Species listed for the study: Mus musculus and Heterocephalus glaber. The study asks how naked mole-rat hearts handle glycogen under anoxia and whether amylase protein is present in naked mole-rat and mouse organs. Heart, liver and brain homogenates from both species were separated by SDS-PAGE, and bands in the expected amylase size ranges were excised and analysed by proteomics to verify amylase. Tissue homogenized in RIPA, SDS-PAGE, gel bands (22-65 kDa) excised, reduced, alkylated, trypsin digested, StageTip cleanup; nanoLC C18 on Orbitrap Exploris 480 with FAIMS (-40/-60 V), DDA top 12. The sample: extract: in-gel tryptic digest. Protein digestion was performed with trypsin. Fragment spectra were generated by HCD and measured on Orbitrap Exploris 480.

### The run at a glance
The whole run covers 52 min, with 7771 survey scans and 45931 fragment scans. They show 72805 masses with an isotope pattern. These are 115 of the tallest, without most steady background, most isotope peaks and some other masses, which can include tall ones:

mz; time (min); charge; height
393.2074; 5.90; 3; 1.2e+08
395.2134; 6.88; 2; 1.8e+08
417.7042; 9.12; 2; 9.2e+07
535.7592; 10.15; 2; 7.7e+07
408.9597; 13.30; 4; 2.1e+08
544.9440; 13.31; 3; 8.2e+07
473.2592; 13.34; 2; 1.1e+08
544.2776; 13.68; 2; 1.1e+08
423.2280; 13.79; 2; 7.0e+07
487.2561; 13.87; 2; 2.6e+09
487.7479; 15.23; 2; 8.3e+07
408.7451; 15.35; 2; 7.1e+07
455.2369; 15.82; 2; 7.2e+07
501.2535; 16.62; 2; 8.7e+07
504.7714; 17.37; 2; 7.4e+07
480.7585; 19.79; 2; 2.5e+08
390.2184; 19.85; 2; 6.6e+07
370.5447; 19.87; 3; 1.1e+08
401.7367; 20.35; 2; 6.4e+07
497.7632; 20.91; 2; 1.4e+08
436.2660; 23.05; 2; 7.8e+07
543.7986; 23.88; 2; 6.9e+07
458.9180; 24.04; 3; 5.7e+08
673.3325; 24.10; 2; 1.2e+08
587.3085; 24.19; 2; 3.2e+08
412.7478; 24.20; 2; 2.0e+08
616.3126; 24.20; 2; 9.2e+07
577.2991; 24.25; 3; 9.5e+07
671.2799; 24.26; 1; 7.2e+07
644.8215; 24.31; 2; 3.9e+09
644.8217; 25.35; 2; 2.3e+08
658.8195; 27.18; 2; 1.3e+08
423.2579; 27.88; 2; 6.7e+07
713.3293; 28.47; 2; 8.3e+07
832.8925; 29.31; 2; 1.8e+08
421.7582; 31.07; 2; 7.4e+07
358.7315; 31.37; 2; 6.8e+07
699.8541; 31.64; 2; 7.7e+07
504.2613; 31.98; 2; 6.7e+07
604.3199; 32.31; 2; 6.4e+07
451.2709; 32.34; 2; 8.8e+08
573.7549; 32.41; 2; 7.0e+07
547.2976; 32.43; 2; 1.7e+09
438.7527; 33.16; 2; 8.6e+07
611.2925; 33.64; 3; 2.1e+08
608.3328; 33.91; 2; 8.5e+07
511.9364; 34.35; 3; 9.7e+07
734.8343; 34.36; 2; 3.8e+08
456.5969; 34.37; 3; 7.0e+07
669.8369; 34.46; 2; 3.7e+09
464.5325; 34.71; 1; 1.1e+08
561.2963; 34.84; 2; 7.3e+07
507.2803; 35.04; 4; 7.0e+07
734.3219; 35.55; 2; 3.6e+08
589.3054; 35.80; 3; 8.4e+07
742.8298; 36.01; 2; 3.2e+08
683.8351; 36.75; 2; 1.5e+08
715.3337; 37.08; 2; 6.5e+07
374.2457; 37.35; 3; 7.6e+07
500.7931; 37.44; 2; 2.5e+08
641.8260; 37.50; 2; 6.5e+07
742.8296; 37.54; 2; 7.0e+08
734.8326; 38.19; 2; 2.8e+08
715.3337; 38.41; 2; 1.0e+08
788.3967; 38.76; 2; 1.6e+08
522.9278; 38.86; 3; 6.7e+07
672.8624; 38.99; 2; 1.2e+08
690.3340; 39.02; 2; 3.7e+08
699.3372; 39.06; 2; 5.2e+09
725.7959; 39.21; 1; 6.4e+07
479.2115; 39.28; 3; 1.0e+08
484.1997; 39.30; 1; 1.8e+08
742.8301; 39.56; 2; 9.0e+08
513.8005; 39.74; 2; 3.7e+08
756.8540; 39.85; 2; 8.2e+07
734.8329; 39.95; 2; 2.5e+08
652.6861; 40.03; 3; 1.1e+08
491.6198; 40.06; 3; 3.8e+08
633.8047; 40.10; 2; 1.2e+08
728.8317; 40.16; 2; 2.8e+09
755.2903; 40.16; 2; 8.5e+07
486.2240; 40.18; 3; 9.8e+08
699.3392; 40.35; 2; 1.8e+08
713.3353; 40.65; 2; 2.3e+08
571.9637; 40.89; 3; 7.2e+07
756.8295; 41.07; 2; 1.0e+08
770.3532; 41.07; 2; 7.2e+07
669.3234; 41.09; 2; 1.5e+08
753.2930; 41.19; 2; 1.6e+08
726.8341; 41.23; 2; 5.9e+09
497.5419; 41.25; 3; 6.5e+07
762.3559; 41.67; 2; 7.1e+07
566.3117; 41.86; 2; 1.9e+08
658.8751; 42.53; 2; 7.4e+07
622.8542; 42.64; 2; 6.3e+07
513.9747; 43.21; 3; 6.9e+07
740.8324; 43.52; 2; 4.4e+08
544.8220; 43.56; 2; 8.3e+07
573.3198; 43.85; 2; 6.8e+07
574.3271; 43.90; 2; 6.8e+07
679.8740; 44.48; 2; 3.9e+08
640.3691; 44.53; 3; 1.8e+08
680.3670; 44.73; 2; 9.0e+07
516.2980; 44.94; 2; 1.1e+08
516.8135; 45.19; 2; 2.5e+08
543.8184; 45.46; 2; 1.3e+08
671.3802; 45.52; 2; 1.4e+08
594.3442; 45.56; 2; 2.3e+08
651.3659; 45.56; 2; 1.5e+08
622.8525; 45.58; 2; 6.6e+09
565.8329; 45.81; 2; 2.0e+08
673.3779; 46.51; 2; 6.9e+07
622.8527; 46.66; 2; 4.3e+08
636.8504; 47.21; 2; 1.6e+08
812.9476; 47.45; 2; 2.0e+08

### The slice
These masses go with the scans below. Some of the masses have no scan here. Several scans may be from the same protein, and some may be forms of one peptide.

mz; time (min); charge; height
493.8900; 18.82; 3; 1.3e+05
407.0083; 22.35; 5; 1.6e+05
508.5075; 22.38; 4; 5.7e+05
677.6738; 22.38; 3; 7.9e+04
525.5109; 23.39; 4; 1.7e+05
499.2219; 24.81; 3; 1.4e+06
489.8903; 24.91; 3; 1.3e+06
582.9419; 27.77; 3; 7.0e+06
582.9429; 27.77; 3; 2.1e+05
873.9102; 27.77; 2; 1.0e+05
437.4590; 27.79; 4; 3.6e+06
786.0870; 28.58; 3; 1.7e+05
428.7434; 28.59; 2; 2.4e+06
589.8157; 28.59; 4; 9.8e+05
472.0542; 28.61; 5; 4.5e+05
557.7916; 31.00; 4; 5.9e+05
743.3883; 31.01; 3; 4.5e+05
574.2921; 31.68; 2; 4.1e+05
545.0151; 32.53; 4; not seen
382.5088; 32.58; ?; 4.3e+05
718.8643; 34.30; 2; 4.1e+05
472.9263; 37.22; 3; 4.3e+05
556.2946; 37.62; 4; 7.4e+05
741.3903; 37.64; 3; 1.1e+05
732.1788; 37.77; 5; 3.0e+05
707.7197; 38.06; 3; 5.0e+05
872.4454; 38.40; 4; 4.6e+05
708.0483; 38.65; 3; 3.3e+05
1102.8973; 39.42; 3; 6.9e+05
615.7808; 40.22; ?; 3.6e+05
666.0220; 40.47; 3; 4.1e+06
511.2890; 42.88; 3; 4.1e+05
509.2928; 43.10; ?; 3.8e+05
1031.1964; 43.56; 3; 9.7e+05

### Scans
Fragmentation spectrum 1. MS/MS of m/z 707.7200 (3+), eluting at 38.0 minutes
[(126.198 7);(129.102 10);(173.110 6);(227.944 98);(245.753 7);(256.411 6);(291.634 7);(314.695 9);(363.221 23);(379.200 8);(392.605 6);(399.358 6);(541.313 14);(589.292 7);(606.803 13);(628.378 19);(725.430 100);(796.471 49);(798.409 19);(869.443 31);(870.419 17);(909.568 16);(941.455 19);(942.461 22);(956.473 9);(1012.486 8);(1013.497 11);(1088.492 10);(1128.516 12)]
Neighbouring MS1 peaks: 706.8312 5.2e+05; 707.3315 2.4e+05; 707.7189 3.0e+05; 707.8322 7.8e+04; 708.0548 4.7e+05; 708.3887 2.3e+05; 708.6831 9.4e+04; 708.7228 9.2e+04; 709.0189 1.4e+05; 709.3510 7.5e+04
Matches: {"KANNIQEASQQLAPPAALTR": "90%"}
From: PDZ and LIM domain protein 5 isoform X3 (Pdlim5, A0AAX6PCC9, Heterocephalus glaber)
Fragment annotation:
mz,ion
628.38,y6+
314.70,y6++
725.43,y7+ +P
363.22,y7++
796.47,y8+ +A
909.57,y9+ +L
541.31,b5+
798.41,b7+ +QE
869.44,b8+ +A
956.47,b9+ +S
606.80,b11++ +QQ

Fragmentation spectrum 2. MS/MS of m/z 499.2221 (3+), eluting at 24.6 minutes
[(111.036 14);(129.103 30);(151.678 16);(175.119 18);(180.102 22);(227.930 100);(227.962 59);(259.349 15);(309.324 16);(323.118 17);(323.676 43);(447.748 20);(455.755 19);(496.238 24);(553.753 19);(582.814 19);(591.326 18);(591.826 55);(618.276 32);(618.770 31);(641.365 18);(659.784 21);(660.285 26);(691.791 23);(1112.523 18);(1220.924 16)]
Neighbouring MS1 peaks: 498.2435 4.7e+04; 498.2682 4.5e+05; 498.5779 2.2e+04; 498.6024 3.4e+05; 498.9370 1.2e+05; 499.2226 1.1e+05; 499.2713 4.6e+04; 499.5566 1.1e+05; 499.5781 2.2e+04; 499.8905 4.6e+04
Matches: {"LM(+15.99)EDTEDW(+31.99)RPR": "85%"}
From: a variant or close relative of PDZ and LIM domain protein 5 isoform X3 (Pdlim5, A0AAX6PCC9, Heterocephalus glaber)
Fragment annotation:
mz,ion
175.12,y1+ +R
323.68,y4++ +W(+31.99)RP
496.24,y7++ +TED
553.75,y8++ +D
618.28,y9++ +E
691.79,y10++ +M(+15.99)

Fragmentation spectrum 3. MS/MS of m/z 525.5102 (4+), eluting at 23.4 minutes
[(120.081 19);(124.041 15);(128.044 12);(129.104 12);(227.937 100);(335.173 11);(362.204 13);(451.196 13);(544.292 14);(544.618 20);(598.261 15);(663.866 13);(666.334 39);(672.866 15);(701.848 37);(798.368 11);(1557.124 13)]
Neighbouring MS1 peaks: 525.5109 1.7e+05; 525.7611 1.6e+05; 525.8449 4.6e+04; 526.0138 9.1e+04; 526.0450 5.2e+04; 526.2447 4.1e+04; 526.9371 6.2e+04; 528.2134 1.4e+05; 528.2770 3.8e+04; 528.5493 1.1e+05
Matches: {"PESHFVAPSDRSAEQVSGAK": "90%"}
From: 2-hydroxyacyl-CoA lyase 1 (Hacl1, A0AAX6RT92, Heterocephalus glaber)
Fragment annotation:
mz,ion
362.20,y4+
666.33,y13++
701.85,y14++ +A
451.20,b4+
598.26,b5+ +F
120.08,immonium F

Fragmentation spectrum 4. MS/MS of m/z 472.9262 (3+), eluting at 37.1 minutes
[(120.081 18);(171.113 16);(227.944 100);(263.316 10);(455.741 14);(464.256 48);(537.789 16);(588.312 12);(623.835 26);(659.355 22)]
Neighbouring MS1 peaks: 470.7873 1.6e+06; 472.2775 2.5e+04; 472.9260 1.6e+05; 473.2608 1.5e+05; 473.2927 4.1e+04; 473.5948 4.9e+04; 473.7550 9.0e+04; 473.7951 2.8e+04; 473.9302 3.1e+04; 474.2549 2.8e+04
Matches: {"VAATFPGDVDRLR": "90%"}
From: Alpha-1,4 glucan phosphorylase (PYGM, A0A0P6J327, Heterocephalus glaber)
Fragment annotation:
mz,ion
464.26,y8++
537.79,y9++ +F
588.31,y10++ +T
623.84,y11++ +A
659.36,y12++ +A
171.11,b2+ +VA
455.74,y8-NH3++
120.08,immonium F

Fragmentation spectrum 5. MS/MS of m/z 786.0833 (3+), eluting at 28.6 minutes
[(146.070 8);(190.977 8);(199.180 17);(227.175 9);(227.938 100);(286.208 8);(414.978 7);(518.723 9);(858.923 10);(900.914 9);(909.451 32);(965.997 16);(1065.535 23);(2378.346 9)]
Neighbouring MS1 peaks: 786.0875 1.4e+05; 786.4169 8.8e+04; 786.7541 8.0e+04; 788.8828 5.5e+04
Matches: {"ILAQITGTEHLKESETDNTKK": "60%"}
From: PDZ and LIM domain protein 5 isoform X3 (Pdlim5, A0AAX6PCC9, Heterocephalus glaber), if the peptide is right
Fragment annotation:
mz,ion
858.92,y15++
909.45,y16++ +T
966.00,y17++ +I
1065.54,y19++ +AQ
227.18,b2+ +IL
199.18,a2+

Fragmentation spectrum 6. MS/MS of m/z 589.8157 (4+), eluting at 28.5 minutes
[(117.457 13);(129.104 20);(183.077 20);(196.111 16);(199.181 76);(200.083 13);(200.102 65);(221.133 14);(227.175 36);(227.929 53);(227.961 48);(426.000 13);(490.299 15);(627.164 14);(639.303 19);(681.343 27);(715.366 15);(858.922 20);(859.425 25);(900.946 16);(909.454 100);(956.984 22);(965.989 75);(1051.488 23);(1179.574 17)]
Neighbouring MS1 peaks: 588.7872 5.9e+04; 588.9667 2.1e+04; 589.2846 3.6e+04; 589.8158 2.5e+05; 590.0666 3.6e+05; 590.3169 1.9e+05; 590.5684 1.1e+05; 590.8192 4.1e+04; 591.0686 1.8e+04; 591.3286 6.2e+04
Matches: {"ILAQITGTEHLKESETDNTKK": "90%"}
From: PDZ and LIM domain protein 5 isoform X3 (Pdlim5, A0AAX6PCC9, Heterocephalus glaber)
Fragment annotation:
mz,ion
490.30,y4+
1051.49,y9+
1179.57,y10+ +K
715.37,y12++ +HL
858.92,y15++ +GTE
909.45,y16++ +T
965.99,y17++ +I
227.18,b2+ +IL
129.10,y1-H2O+
956.98,y17-H2O++
199.18,a2+
200.10,AQ internal
859.43,y15++ iso1

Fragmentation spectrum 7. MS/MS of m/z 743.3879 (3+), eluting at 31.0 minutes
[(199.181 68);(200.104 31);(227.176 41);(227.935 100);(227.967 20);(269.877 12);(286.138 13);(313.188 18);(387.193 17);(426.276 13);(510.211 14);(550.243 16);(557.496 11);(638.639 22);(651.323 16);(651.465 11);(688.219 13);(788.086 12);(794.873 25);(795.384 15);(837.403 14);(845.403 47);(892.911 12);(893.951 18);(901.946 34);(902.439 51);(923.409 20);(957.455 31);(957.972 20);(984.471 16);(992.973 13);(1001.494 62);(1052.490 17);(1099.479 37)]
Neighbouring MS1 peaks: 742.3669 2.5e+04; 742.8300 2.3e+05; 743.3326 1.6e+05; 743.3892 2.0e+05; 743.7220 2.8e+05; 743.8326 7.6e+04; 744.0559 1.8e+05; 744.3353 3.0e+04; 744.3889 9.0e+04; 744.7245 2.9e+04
Against scan 6, this peptide measures about 128.09 Da lighter. Shared peaks include that scan's b2+. Shifted by that mass, divided by the ion's charge: scan 6's y9+ to 923.41 (y8+ here), y12++ to 651.32 (y11++ here), y15++ to 794.87 (y14++ here), y16++ to 845.40 (y15++ here), y17++ to 901.95 (y16++ here).
Matches: {"ILAQITGTEHLKESETDNTK": "90%"}
From: PDZ and LIM domain protein 5 isoform X3 (Pdlim5, A0AAX6PCC9, Heterocephalus glaber)
Fragment annotation:
mz,ion
923.41,y8+
651.32,y11++ +HLK
794.87,y14++ +GTE
845.40,y15++ +T
901.95,y16++ +I
1001.49,y18++ +AQ
227.18,b2+ +IL
426.28,b4+ +AQ
957.46,y17-NH3++
992.97,y18-NH3++
199.18,a2+
200.10,AQ internal
313.19,LAQ internal

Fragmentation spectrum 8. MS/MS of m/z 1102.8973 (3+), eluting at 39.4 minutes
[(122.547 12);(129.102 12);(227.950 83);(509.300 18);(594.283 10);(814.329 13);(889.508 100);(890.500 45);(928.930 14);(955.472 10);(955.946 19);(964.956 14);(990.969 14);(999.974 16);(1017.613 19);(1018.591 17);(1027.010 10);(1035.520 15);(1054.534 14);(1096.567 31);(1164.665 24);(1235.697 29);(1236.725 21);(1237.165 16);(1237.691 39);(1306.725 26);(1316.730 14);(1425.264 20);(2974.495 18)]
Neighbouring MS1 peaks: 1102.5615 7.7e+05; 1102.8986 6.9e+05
Matches: {"SGPESSESAGPSRPGATSLTAAAAFKPVSSTSAIK at M+2": "60%"}
From: PDZ and LIM domain protein 5 isoform X3 (Pdlim5, A0AAX6PCC9, Heterocephalus glaber), if the peptide is right
Fragment annotation:
mz,ion
889.51,y9+
1017.61,y10+ +K
509.30,y10++
1164.67,y11+ +F
1235.70,y12+ +A
1306.73,y13+ +A
1237.17,y26++
928.93,b20++
999.97,b22++ +AA
2974.50,b32+
129.10,y1-H2O+
814.33,b9-H2O+
955.95,b21-NH3++
990.97,b22-H2O++
1096.57,p-NH3+++

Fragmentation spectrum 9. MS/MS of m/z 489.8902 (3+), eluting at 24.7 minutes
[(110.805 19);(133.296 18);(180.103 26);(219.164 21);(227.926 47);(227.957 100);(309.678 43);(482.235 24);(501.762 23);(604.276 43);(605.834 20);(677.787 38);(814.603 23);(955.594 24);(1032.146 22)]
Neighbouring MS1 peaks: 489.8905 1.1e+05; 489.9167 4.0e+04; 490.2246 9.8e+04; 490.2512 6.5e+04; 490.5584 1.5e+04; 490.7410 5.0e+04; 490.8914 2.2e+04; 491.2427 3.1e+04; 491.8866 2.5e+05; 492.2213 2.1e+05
Matches: {"LM(+15.99)EDTEDW(+3.99)RPR": "35%"}
From: a variant or close relative of PDZ and LIM domain protein 5 isoform X3 (Pdlim5, A0AAX6PCC9, Heterocephalus glaber), if the peptide is right
Fragment annotation:
mz,ion
309.68,y4++
482.24,y7++ +TED
604.28,y9++ +ED
677.79,y10++ +M(+15.99)

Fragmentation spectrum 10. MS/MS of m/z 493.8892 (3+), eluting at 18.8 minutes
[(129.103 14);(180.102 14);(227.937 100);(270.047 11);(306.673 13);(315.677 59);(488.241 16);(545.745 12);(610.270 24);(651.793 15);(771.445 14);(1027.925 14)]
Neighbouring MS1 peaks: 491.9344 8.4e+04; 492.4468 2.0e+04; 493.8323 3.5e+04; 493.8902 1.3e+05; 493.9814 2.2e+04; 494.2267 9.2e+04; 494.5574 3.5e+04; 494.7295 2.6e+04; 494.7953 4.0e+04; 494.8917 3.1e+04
Matches: {"LM(+15.99)EDTEDW(+15.99)RPR": "35%"}
From: a variant or close relative of PDZ and LIM domain protein 5 isoform X3 (Pdlim5, A0AAX6PCC9, Heterocephalus glaber), if the peptide is right
Fragment annotation:
mz,ion
315.68,y4++
488.24,y7++ +TED
545.75,y8++ +D
610.27,y9++ +E

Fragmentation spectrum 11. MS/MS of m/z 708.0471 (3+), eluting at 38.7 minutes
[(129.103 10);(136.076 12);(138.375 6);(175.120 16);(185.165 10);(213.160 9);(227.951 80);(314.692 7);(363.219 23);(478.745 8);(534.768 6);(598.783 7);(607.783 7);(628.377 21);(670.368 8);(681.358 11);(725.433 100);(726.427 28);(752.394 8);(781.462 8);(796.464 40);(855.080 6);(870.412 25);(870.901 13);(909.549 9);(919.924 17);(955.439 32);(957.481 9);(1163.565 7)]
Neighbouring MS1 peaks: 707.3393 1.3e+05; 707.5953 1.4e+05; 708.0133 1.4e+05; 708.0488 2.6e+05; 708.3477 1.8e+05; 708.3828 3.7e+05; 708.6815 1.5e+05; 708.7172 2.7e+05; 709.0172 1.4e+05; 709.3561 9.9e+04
Matches: {"KANN(+0.98)IQEASQQLAPPAALTR": "25%", "KAN(+0.98)NIQEASQQLAPPAALTR": "25%", "KANNIQEASQ(+0.98)QLAPPAALTR": "15%", "KANNIQEASQQ(+0.98)LAPPAALTR": "15%"}
From: PDZ and LIM domain protein 5 isoform X3 (Pdlim5, A0AAX6PCC9, Heterocephalus glaber), if the peptide is right
Fragment annotation (first sequence):
mz,ion
175.12,y1+ +R
628.38,y6+
314.69,y6++
725.43,y7+ +P
363.22,y7++
796.46,y8+ +A
909.55,y9+ +L
957.48,b9+
598.78,b11-NH3++

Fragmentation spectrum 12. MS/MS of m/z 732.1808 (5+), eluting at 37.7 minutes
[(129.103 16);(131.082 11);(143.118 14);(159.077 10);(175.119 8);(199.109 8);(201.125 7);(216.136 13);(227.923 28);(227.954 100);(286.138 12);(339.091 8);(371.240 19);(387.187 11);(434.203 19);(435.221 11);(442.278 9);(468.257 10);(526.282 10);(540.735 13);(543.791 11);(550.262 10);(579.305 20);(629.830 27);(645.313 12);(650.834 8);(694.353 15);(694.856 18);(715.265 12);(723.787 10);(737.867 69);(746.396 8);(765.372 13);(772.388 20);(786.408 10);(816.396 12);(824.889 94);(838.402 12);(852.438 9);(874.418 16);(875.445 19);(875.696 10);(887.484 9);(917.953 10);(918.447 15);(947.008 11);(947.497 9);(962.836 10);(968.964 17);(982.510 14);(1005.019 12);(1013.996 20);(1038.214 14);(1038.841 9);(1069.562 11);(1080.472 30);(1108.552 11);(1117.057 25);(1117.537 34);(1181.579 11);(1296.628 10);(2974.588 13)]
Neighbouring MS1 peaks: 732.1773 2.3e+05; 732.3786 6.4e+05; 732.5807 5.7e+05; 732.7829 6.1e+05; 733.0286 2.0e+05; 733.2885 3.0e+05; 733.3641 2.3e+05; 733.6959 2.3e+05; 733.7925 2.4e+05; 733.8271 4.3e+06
Matches: {"ASATSKPEPISVQKPTVTSVC(+71.04)SETAQELAEGQRR": "40%"}
From: PDZ and LIM domain protein 5 isoform X3 (Pdlim5, A0AAX6PCC9, Heterocephalus glaber), if the peptide is right
Fragment annotation:
mz,ion
175.12,y1+ +R
543.79,y9++
579.31,y10++ +A
629.83,y11++ +T
694.35,y12++ +E
737.87,y13++ +S
824.89,y14++ +C(+71.04)
550.26,y14+++
874.42,y15++ +V
917.95,y16++ +S
1117.06,y20++
159.08,b2+ +AS
772.39,b8+
435.22,b9++ +P
982.51,b10+ +I
1069.56,b11+ +S
1108.55,y20-NH3++
526.28,b11-H2O++
947.01,b19-NH3++
131.08,a2+
694.86,y12++ iso1
918.45,y16++ iso1

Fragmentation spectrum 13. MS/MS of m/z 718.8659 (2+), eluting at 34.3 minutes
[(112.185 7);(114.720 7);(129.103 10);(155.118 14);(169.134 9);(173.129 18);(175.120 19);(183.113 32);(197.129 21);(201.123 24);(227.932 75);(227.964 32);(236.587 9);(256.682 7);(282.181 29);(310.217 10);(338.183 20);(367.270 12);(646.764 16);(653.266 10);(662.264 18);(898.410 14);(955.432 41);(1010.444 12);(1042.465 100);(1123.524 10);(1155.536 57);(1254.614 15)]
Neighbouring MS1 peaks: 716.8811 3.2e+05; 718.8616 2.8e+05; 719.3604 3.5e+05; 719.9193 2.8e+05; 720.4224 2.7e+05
Matches: none found

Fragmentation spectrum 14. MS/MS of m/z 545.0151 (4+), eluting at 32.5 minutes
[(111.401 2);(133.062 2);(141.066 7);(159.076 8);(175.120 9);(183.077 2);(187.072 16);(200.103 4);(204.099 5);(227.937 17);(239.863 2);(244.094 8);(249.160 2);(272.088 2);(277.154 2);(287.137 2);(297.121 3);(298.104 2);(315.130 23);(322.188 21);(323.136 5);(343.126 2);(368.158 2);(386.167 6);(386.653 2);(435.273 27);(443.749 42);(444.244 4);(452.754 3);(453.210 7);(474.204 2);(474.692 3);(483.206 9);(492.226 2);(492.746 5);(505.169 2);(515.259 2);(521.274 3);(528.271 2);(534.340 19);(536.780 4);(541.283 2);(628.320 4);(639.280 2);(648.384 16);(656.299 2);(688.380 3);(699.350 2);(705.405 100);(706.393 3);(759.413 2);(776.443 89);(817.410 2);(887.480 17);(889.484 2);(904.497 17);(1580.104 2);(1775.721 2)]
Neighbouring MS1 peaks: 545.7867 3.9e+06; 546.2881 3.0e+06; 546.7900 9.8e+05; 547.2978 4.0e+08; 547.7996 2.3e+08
Matches: unidentified
Some peaks fit a peptide that may have been co-isolated: ADQAGNVIFR (2+), giving y1+ 175.12, b2+ 187.07, b3+ 315.13, y2+ 322.19, b4+ 386.17, y3+ 435.27, y4+ 534.34, y5+ 648.38, b7+ 656.30, y6+ 705.41, y7+ 776.44, y8+ 904.50

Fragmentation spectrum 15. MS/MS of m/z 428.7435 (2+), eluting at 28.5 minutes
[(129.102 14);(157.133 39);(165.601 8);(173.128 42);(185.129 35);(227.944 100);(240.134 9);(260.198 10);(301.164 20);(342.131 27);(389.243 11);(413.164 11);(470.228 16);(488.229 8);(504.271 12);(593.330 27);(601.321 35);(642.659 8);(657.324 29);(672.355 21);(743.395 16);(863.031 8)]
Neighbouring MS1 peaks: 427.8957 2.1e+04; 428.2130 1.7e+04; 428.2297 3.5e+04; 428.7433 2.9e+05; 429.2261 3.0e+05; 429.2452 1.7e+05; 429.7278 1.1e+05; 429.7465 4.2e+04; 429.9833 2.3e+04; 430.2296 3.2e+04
Matches: {"LAAPDEKI": "99%"}
From: Alpha-1,4 glucan phosphorylase (PYGM, A0A0P6J327, Heterocephalus glaber)
Fragment annotation:
mz,ion
260.20,y2+ +KI
389.24,y3+ +E
504.27,y4+ +D
601.32,y5+ +P
301.16,y5++
672.36,y6+ +A
743.40,y7+ +A
185.13,b2+ +LA
157.13,a2+
240.13,AAP internal
342.13,PDE internal
470.23,PDEK internal

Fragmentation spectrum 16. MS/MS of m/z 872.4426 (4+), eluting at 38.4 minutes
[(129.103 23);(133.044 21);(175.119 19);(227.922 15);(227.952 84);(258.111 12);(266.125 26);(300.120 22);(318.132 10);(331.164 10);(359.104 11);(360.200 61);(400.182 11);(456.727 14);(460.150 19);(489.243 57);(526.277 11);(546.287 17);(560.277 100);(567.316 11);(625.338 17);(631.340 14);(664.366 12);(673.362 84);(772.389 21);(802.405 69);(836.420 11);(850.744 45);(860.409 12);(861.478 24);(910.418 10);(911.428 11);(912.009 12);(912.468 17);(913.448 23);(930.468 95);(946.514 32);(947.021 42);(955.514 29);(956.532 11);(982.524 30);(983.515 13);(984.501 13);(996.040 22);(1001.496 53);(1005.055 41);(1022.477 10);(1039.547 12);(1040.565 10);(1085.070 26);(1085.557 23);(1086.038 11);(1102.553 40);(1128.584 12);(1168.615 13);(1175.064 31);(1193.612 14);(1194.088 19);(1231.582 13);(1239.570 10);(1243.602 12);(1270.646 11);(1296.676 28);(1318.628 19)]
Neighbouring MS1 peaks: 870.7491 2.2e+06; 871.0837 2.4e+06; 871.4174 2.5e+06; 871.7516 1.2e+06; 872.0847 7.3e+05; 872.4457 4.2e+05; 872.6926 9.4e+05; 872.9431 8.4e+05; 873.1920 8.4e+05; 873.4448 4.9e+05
Matches: {"ASATSKPEPISVQKPTVTSVC(+57.02)SETAQELAEGQR": "99%"}
From: PDZ and LIM domain protein 5 isoform X3 (Pdlim5, A0AAX6PCC9, Heterocephalus glaber)
Fragment annotation:
mz,ion
175.12,y1+ +R
360.20,y3+ +GQ
489.24,y4+ +E
560.28,y5+ +A
673.36,y6+ +L
802.41,y7+ +E
930.47,y8+ +Q
1001.50,y9+ +A
1102.55,y10+ +T
1231.58,y11+ +E
1318.63,y12+ +S
331.16,b4+
546.29,b6+ +SK
772.39,b8+ +PE
982.52,b10+ +PI
1168.62,b12+ +SV
1296.68,b13+ +Q
861.48,b17++
912.01,b18++ +T
955.51,b19++ +S
1005.06,b20++ +V
1085.07,b21++ +C(+57.02)
1128.58,b22++ +S
912.47,y8-H2O+
913.45,y8-NH3+
456.73,y8-H2O++
400.18,b5-H2O+
625.34,b7-H2O+
526.28,b11-H2O++
946.51,b19-H2O++
996.04,b20-H2O++
1270.65,b25-NH3++
258.11,QE internal
300.12,SET-H2O internal
318.13,SET internal
133.04,immonium C(cam)
947.02,b19-H2O++ iso1

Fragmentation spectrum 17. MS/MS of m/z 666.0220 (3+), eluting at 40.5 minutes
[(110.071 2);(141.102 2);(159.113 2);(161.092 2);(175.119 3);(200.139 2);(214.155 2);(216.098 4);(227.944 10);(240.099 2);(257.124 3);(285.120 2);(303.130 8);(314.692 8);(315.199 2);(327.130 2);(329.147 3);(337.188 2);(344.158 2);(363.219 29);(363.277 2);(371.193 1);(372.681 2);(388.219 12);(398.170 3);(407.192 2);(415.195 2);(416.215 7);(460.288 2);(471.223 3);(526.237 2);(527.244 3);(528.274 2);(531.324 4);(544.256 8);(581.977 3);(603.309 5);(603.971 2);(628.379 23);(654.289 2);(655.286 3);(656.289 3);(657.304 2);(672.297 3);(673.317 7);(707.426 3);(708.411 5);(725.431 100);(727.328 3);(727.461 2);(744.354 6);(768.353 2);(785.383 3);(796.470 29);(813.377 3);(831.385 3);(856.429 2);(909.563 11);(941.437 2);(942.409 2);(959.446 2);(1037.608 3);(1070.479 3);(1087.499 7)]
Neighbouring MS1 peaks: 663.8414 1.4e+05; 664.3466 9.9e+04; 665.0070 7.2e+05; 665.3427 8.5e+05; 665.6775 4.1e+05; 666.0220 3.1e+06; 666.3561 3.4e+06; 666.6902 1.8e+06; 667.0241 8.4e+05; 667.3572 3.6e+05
Matches: {"ANNIQEASQQLAPPAALTR at M+3": "30%", "AN(+0.98)NIQEASQQLAPPAALTR at M+2": "25%", "ANN(+0.98)IQEASQQLAPPAALTR at M+2": "20%"}
Deamidation and a 13C precursor both add about 1 Da.
From: PDZ and LIM domain protein 5 isoform X3 (Pdlim5, A0AAX6PCC9, Heterocephalus glaber), if the peptide is right
Fragment annotation (first sequence):
mz,ion
175.12,y1+ +R
460.29,y4+ +ALT
531.32,y5+ +A
628.38,y6+ +P
314.69,y6++
725.43,y7+ +P
363.22,y7++
796.47,y8+ +A
1037.61,y10+ +QL
707.43,y7-H2O+
708.41,y7-NH3+
216.10,SQ internal
257.12,QQ internal
329.15,QEA internal
337.19,APPA internal
344.16,SQQ internal
371.19,IQE internal
415.20,ASQQ internal

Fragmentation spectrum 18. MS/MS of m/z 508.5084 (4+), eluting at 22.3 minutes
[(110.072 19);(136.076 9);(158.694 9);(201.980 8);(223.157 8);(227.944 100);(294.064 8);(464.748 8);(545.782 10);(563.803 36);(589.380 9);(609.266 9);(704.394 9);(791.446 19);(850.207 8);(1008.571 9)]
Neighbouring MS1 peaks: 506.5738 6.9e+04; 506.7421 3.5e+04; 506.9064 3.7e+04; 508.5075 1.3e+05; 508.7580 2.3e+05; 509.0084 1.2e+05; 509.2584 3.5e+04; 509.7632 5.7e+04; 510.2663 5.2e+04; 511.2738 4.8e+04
Matches: {"NTEFYHIPTHSDASKKR": "90%"}
From: PDZ and LIM domain protein 5 isoform X3 (Pdlim5, A0AAX6PCC9, Heterocephalus glaber)
Fragment annotation:
mz,ion
589.38,y5+
704.39,y6+ +D
791.45,y7+ +S
464.75,y8++ +H
563.80,y10++ +PT
609.27,PTHSDA internal
110.07,immonium H
136.08,immonium Y

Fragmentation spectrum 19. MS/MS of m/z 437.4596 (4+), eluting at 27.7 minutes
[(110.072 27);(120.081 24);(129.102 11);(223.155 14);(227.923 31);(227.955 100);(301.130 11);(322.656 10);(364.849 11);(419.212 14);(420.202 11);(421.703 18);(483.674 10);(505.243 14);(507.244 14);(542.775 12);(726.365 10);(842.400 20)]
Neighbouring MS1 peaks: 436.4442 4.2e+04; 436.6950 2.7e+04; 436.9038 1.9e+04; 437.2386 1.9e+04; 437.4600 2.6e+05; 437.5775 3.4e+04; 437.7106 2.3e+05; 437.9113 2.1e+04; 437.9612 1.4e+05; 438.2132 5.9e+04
Against scan 18, the neutral mass is about 284.20 Da lighter. Shifted by that mass, divided by the ion's charge: that scan's y6+ to 420.20 (y4+ here), y7+ to 507.24 (y5+ here), y8++ to 322.66 (y6++ here), y10++ to 421.70 (y8++ here).
Matches: {"NTEFYHIPTHSDASK": "90%"}
From: PDZ and LIM domain protein 5 isoform X3 (Pdlim5, A0AAX6PCC9, Heterocephalus glaber)
Fragment annotation:
mz,ion
420.20,y4+
507.24,y5+ +S
322.66,y6++ +H
842.40,y8+ +PT
421.70,y8++
364.85,y10+++ +HI
419.21,y11+++ +Y
129.10,y1-H2O+
301.13,YH internal
110.07,immonium H
120.08,immonium F

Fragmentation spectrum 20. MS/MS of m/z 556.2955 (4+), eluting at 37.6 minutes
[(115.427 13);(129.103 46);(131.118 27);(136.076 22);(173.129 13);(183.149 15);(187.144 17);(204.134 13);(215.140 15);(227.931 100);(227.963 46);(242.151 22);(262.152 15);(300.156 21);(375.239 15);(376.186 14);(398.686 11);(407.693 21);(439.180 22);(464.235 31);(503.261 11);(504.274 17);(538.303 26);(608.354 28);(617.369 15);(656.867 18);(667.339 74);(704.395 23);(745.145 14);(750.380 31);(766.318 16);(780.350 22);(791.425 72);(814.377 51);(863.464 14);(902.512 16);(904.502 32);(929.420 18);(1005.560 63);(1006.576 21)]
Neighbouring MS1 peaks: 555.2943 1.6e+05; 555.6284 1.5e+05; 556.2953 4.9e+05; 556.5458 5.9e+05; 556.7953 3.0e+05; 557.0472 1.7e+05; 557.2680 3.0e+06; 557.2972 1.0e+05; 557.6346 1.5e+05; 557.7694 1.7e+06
Matches: {"LQGGKDFNM(+15.99)PLTISSLKDGGK": "99%"}
From: PDZ and LIM domain protein 5 isoform X3 (Pdlim5, A0AAX6PCC9, Heterocephalus glaber)
Fragment annotation:
mz,ion
204.13,y2+ +GK
376.19,y4+ +DG
504.27,y5+ +K
617.37,y6+ +L
704.40,y7+ +S
791.43,y8+ +S
904.50,y9+ +I
1005.56,y10+ +T
608.35,y12++ +PL
242.15,b2+ +LQ
300.16,b6++
129.10,y1-H2O+
Probable second peptide in the scan: ADLM(+15.99)EYLSR (2+), giving y2+ 262.15, y3+ 375.24, y4+ 538.30, y5+ 667.34, y6+ 814.38

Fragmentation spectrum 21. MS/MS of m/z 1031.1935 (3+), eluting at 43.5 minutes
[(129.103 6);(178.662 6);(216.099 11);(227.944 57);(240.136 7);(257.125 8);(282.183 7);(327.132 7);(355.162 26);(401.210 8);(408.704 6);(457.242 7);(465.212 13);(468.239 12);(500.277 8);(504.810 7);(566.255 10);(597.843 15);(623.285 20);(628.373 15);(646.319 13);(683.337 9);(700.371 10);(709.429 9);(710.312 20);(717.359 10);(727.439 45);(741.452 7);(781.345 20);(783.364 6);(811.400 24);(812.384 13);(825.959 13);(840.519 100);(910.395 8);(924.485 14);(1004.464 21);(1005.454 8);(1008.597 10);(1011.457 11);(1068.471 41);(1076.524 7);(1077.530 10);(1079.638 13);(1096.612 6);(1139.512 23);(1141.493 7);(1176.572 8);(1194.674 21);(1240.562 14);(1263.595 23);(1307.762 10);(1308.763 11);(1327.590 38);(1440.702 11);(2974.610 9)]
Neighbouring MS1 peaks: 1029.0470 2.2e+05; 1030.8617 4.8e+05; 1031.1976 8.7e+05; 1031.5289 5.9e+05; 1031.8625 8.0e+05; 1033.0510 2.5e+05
Matches: {"VSLAEKVIPAADLSQQISTAGTEASGTGNM(+15.99)K at M+1": "60%", "VSLAEKVIPAADLSEQISTAGTEASGTGNM(+15.99)K": "30%"}
More than one sequence is compatible with the scan.
Fragment annotation (first sequence):
mz,ion
465.21,y4+
566.26,y5+ +T
623.29,y6+ +G
710.31,y7+ +S
781.35,y8+ +A
910.40,y9+ +E
1011.46,y10+ +T
1068.47,y11+ +G
1139.51,y12+ +A
1240.56,y13+ +T
1327.59,y14+ +S
500.28,b5+
628.37,b6+ +K
727.44,b7+ +V
840.52,b8+ +I
1008.60,b10+ +PA
504.81,b10++
1079.64,b11+ +A
1194.67,b12+ +D
597.84,b12++
1307.76,b13+ +L
825.96,b16++ +SQQ
129.10,y1-H2O+
646.32,y7-CH4SO+
717.36,y8-CH4SO+
1004.46,y11-CH4SO+
282.18,b3-H2O+
709.43,b7-H2O+
216.10,SQ internal
240.14,PAA internal
257.13,QQ internal
355.16,PAAD internal
457.24,LSQQ internal
1308.76,b13+ iso1

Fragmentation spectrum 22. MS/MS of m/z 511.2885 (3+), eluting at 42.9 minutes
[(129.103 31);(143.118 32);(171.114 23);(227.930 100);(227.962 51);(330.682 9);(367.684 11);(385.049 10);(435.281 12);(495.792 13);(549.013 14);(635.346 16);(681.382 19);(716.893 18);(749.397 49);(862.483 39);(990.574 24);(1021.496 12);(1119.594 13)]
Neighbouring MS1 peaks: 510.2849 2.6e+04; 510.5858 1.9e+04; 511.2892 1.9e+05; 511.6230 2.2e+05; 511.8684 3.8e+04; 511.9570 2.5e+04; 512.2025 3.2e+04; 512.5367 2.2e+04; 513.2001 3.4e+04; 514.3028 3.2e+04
Matches: {"VAELEKINAEFLR": "99%"}
From: Rab GTPase-binding effector protein 1 (Rabep1, O35551, Mus musculus)
Fragment annotation:
mz,ion
635.35,y5+
749.40,y6+ +N
862.48,y7+ +I
990.57,y8+ +K
495.79,y8++
1119.59,y9+ +E
681.38,y11++ +EL
716.89,y12++ +A
171.11,b2+ +VA
143.12,a2+

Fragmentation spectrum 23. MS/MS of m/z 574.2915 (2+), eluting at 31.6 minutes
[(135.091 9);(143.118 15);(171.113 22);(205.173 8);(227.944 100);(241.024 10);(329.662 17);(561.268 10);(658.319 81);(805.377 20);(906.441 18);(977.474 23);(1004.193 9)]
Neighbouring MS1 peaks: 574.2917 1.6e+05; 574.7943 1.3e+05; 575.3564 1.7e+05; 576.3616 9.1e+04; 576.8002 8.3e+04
Matches: {"VAATFPGDVDR": "99%"}
From: Alpha-1,4 glucan phosphorylase (PYGM, A0A0P6J327, Heterocephalus glaber)
Fragment annotation:
mz,ion
561.27,y5+
658.32,y6+ +P
329.66,y6++
805.38,y7+ +F
906.44,y8+ +T
977.47,y9+ +A
171.11,b2+ +VA
143.12,a2+

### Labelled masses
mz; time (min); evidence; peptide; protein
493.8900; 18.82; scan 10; LM(+15.99)EDTEDW(+15.99)RPR (only a guess); a variant or close relative of Pdlim5, if the peptide is right
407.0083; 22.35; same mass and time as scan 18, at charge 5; NTEFYHIPTHSDASKKR; Pdlim5
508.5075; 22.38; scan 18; NTEFYHIPTHSDASKKR; Pdlim5
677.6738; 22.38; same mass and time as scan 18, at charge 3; NTEFYHIPTHSDASKKR; Pdlim5
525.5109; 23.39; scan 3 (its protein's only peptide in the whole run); PESHFVAPSDRSAEQVSGAK; Hacl1 (rests on one peptide)
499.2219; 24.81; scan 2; LM(+15.99)EDTEDW(+31.99)RPR; a variant or close relative of Pdlim5
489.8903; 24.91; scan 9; LM(+15.99)EDTEDW(+3.99)RPR (only a guess); a variant or close relative of Pdlim5, if the peptide is right
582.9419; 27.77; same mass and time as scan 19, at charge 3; NTEFYHIPTHSDASK; Pdlim5
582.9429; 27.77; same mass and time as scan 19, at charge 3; NTEFYHIPTHSDASK; Pdlim5
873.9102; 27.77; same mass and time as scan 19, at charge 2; NTEFYHIPTHSDASK; Pdlim5
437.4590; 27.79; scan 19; NTEFYHIPTHSDASK; Pdlim5
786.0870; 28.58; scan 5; ILAQITGTEHLKESETDNTKK (uncertain); Pdlim5, if the peptide is right
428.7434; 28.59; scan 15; LAAPDEKI; PYGM
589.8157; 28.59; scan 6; ILAQITGTEHLKESETDNTKK; Pdlim5
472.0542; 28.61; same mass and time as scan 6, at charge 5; ILAQITGTEHLKESETDNTKK; Pdlim5
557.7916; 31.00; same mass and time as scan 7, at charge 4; ILAQITGTEHLKESETDNTK; Pdlim5
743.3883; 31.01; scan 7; ILAQITGTEHLKESETDNTK; Pdlim5
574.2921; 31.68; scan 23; VAATFPGDVDR; PYGM
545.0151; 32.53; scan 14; not assigned; -
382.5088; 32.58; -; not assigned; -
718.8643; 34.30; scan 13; not assigned; -
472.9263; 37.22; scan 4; VAATFPGDVDRLR; PYGM
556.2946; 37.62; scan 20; LQGGKDFNM(+15.99)PLTISSLKDGGK; Pdlim5
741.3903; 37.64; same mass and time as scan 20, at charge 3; LQGGKDFNM(+15.99)PLTISSLKDGGK; Pdlim5
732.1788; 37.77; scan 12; ASATSKPEPISVQKPTVTSVC(+71.04)SETAQELAEGQRR (only a guess); Pdlim5, if the peptide is right
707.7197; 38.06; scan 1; KANNIQEASQQLAPPAALTR; Pdlim5
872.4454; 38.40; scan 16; ASATSKPEPISVQKPTVTSVC(+57.02)SETAQELAEGQR; Pdlim5
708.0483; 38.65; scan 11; KANN(+0.98)IQEASQQLAPPAALTR (only a guess); Pdlim5, if the peptide is right
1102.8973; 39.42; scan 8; SGPESSESAGPSRPGATSLTAAAAFKPVSSTSAIK at M+2 (uncertain); Pdlim5, if the peptide is right
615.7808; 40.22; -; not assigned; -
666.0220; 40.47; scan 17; ANNIQEASQQLAPPAALTR at M+3 (only a guess); Pdlim5, if the peptide is right
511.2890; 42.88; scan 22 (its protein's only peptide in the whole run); VAELEKINAEFLR; Rabep1 (rests on one peptide)
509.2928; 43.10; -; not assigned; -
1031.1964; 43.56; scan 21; VSLAEKVIPAADLSQQISTAGTEASGTGNM(+15.99)K at M+1 (uncertain); -

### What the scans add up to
- Scans 1, 2, 6, 7, 16, 18, 19 and 20: 8 peptides of PDZ and LIM domain protein 5 isoform X3 (Pdlim5, A0AAX6PCC9, Heterocephalus glaber) or of its close relatives. Scans 5, 8, 9, 10, 11, 12 and 17 may belong here too.
- Scans 4, 15 and 23: 3 peptides of Alpha-1,4 glucan phosphorylase (PYGM, A0A0P6J327, Heterocephalus glaber). These scans cover residues 415-427 and 835-842 of its 842 residues.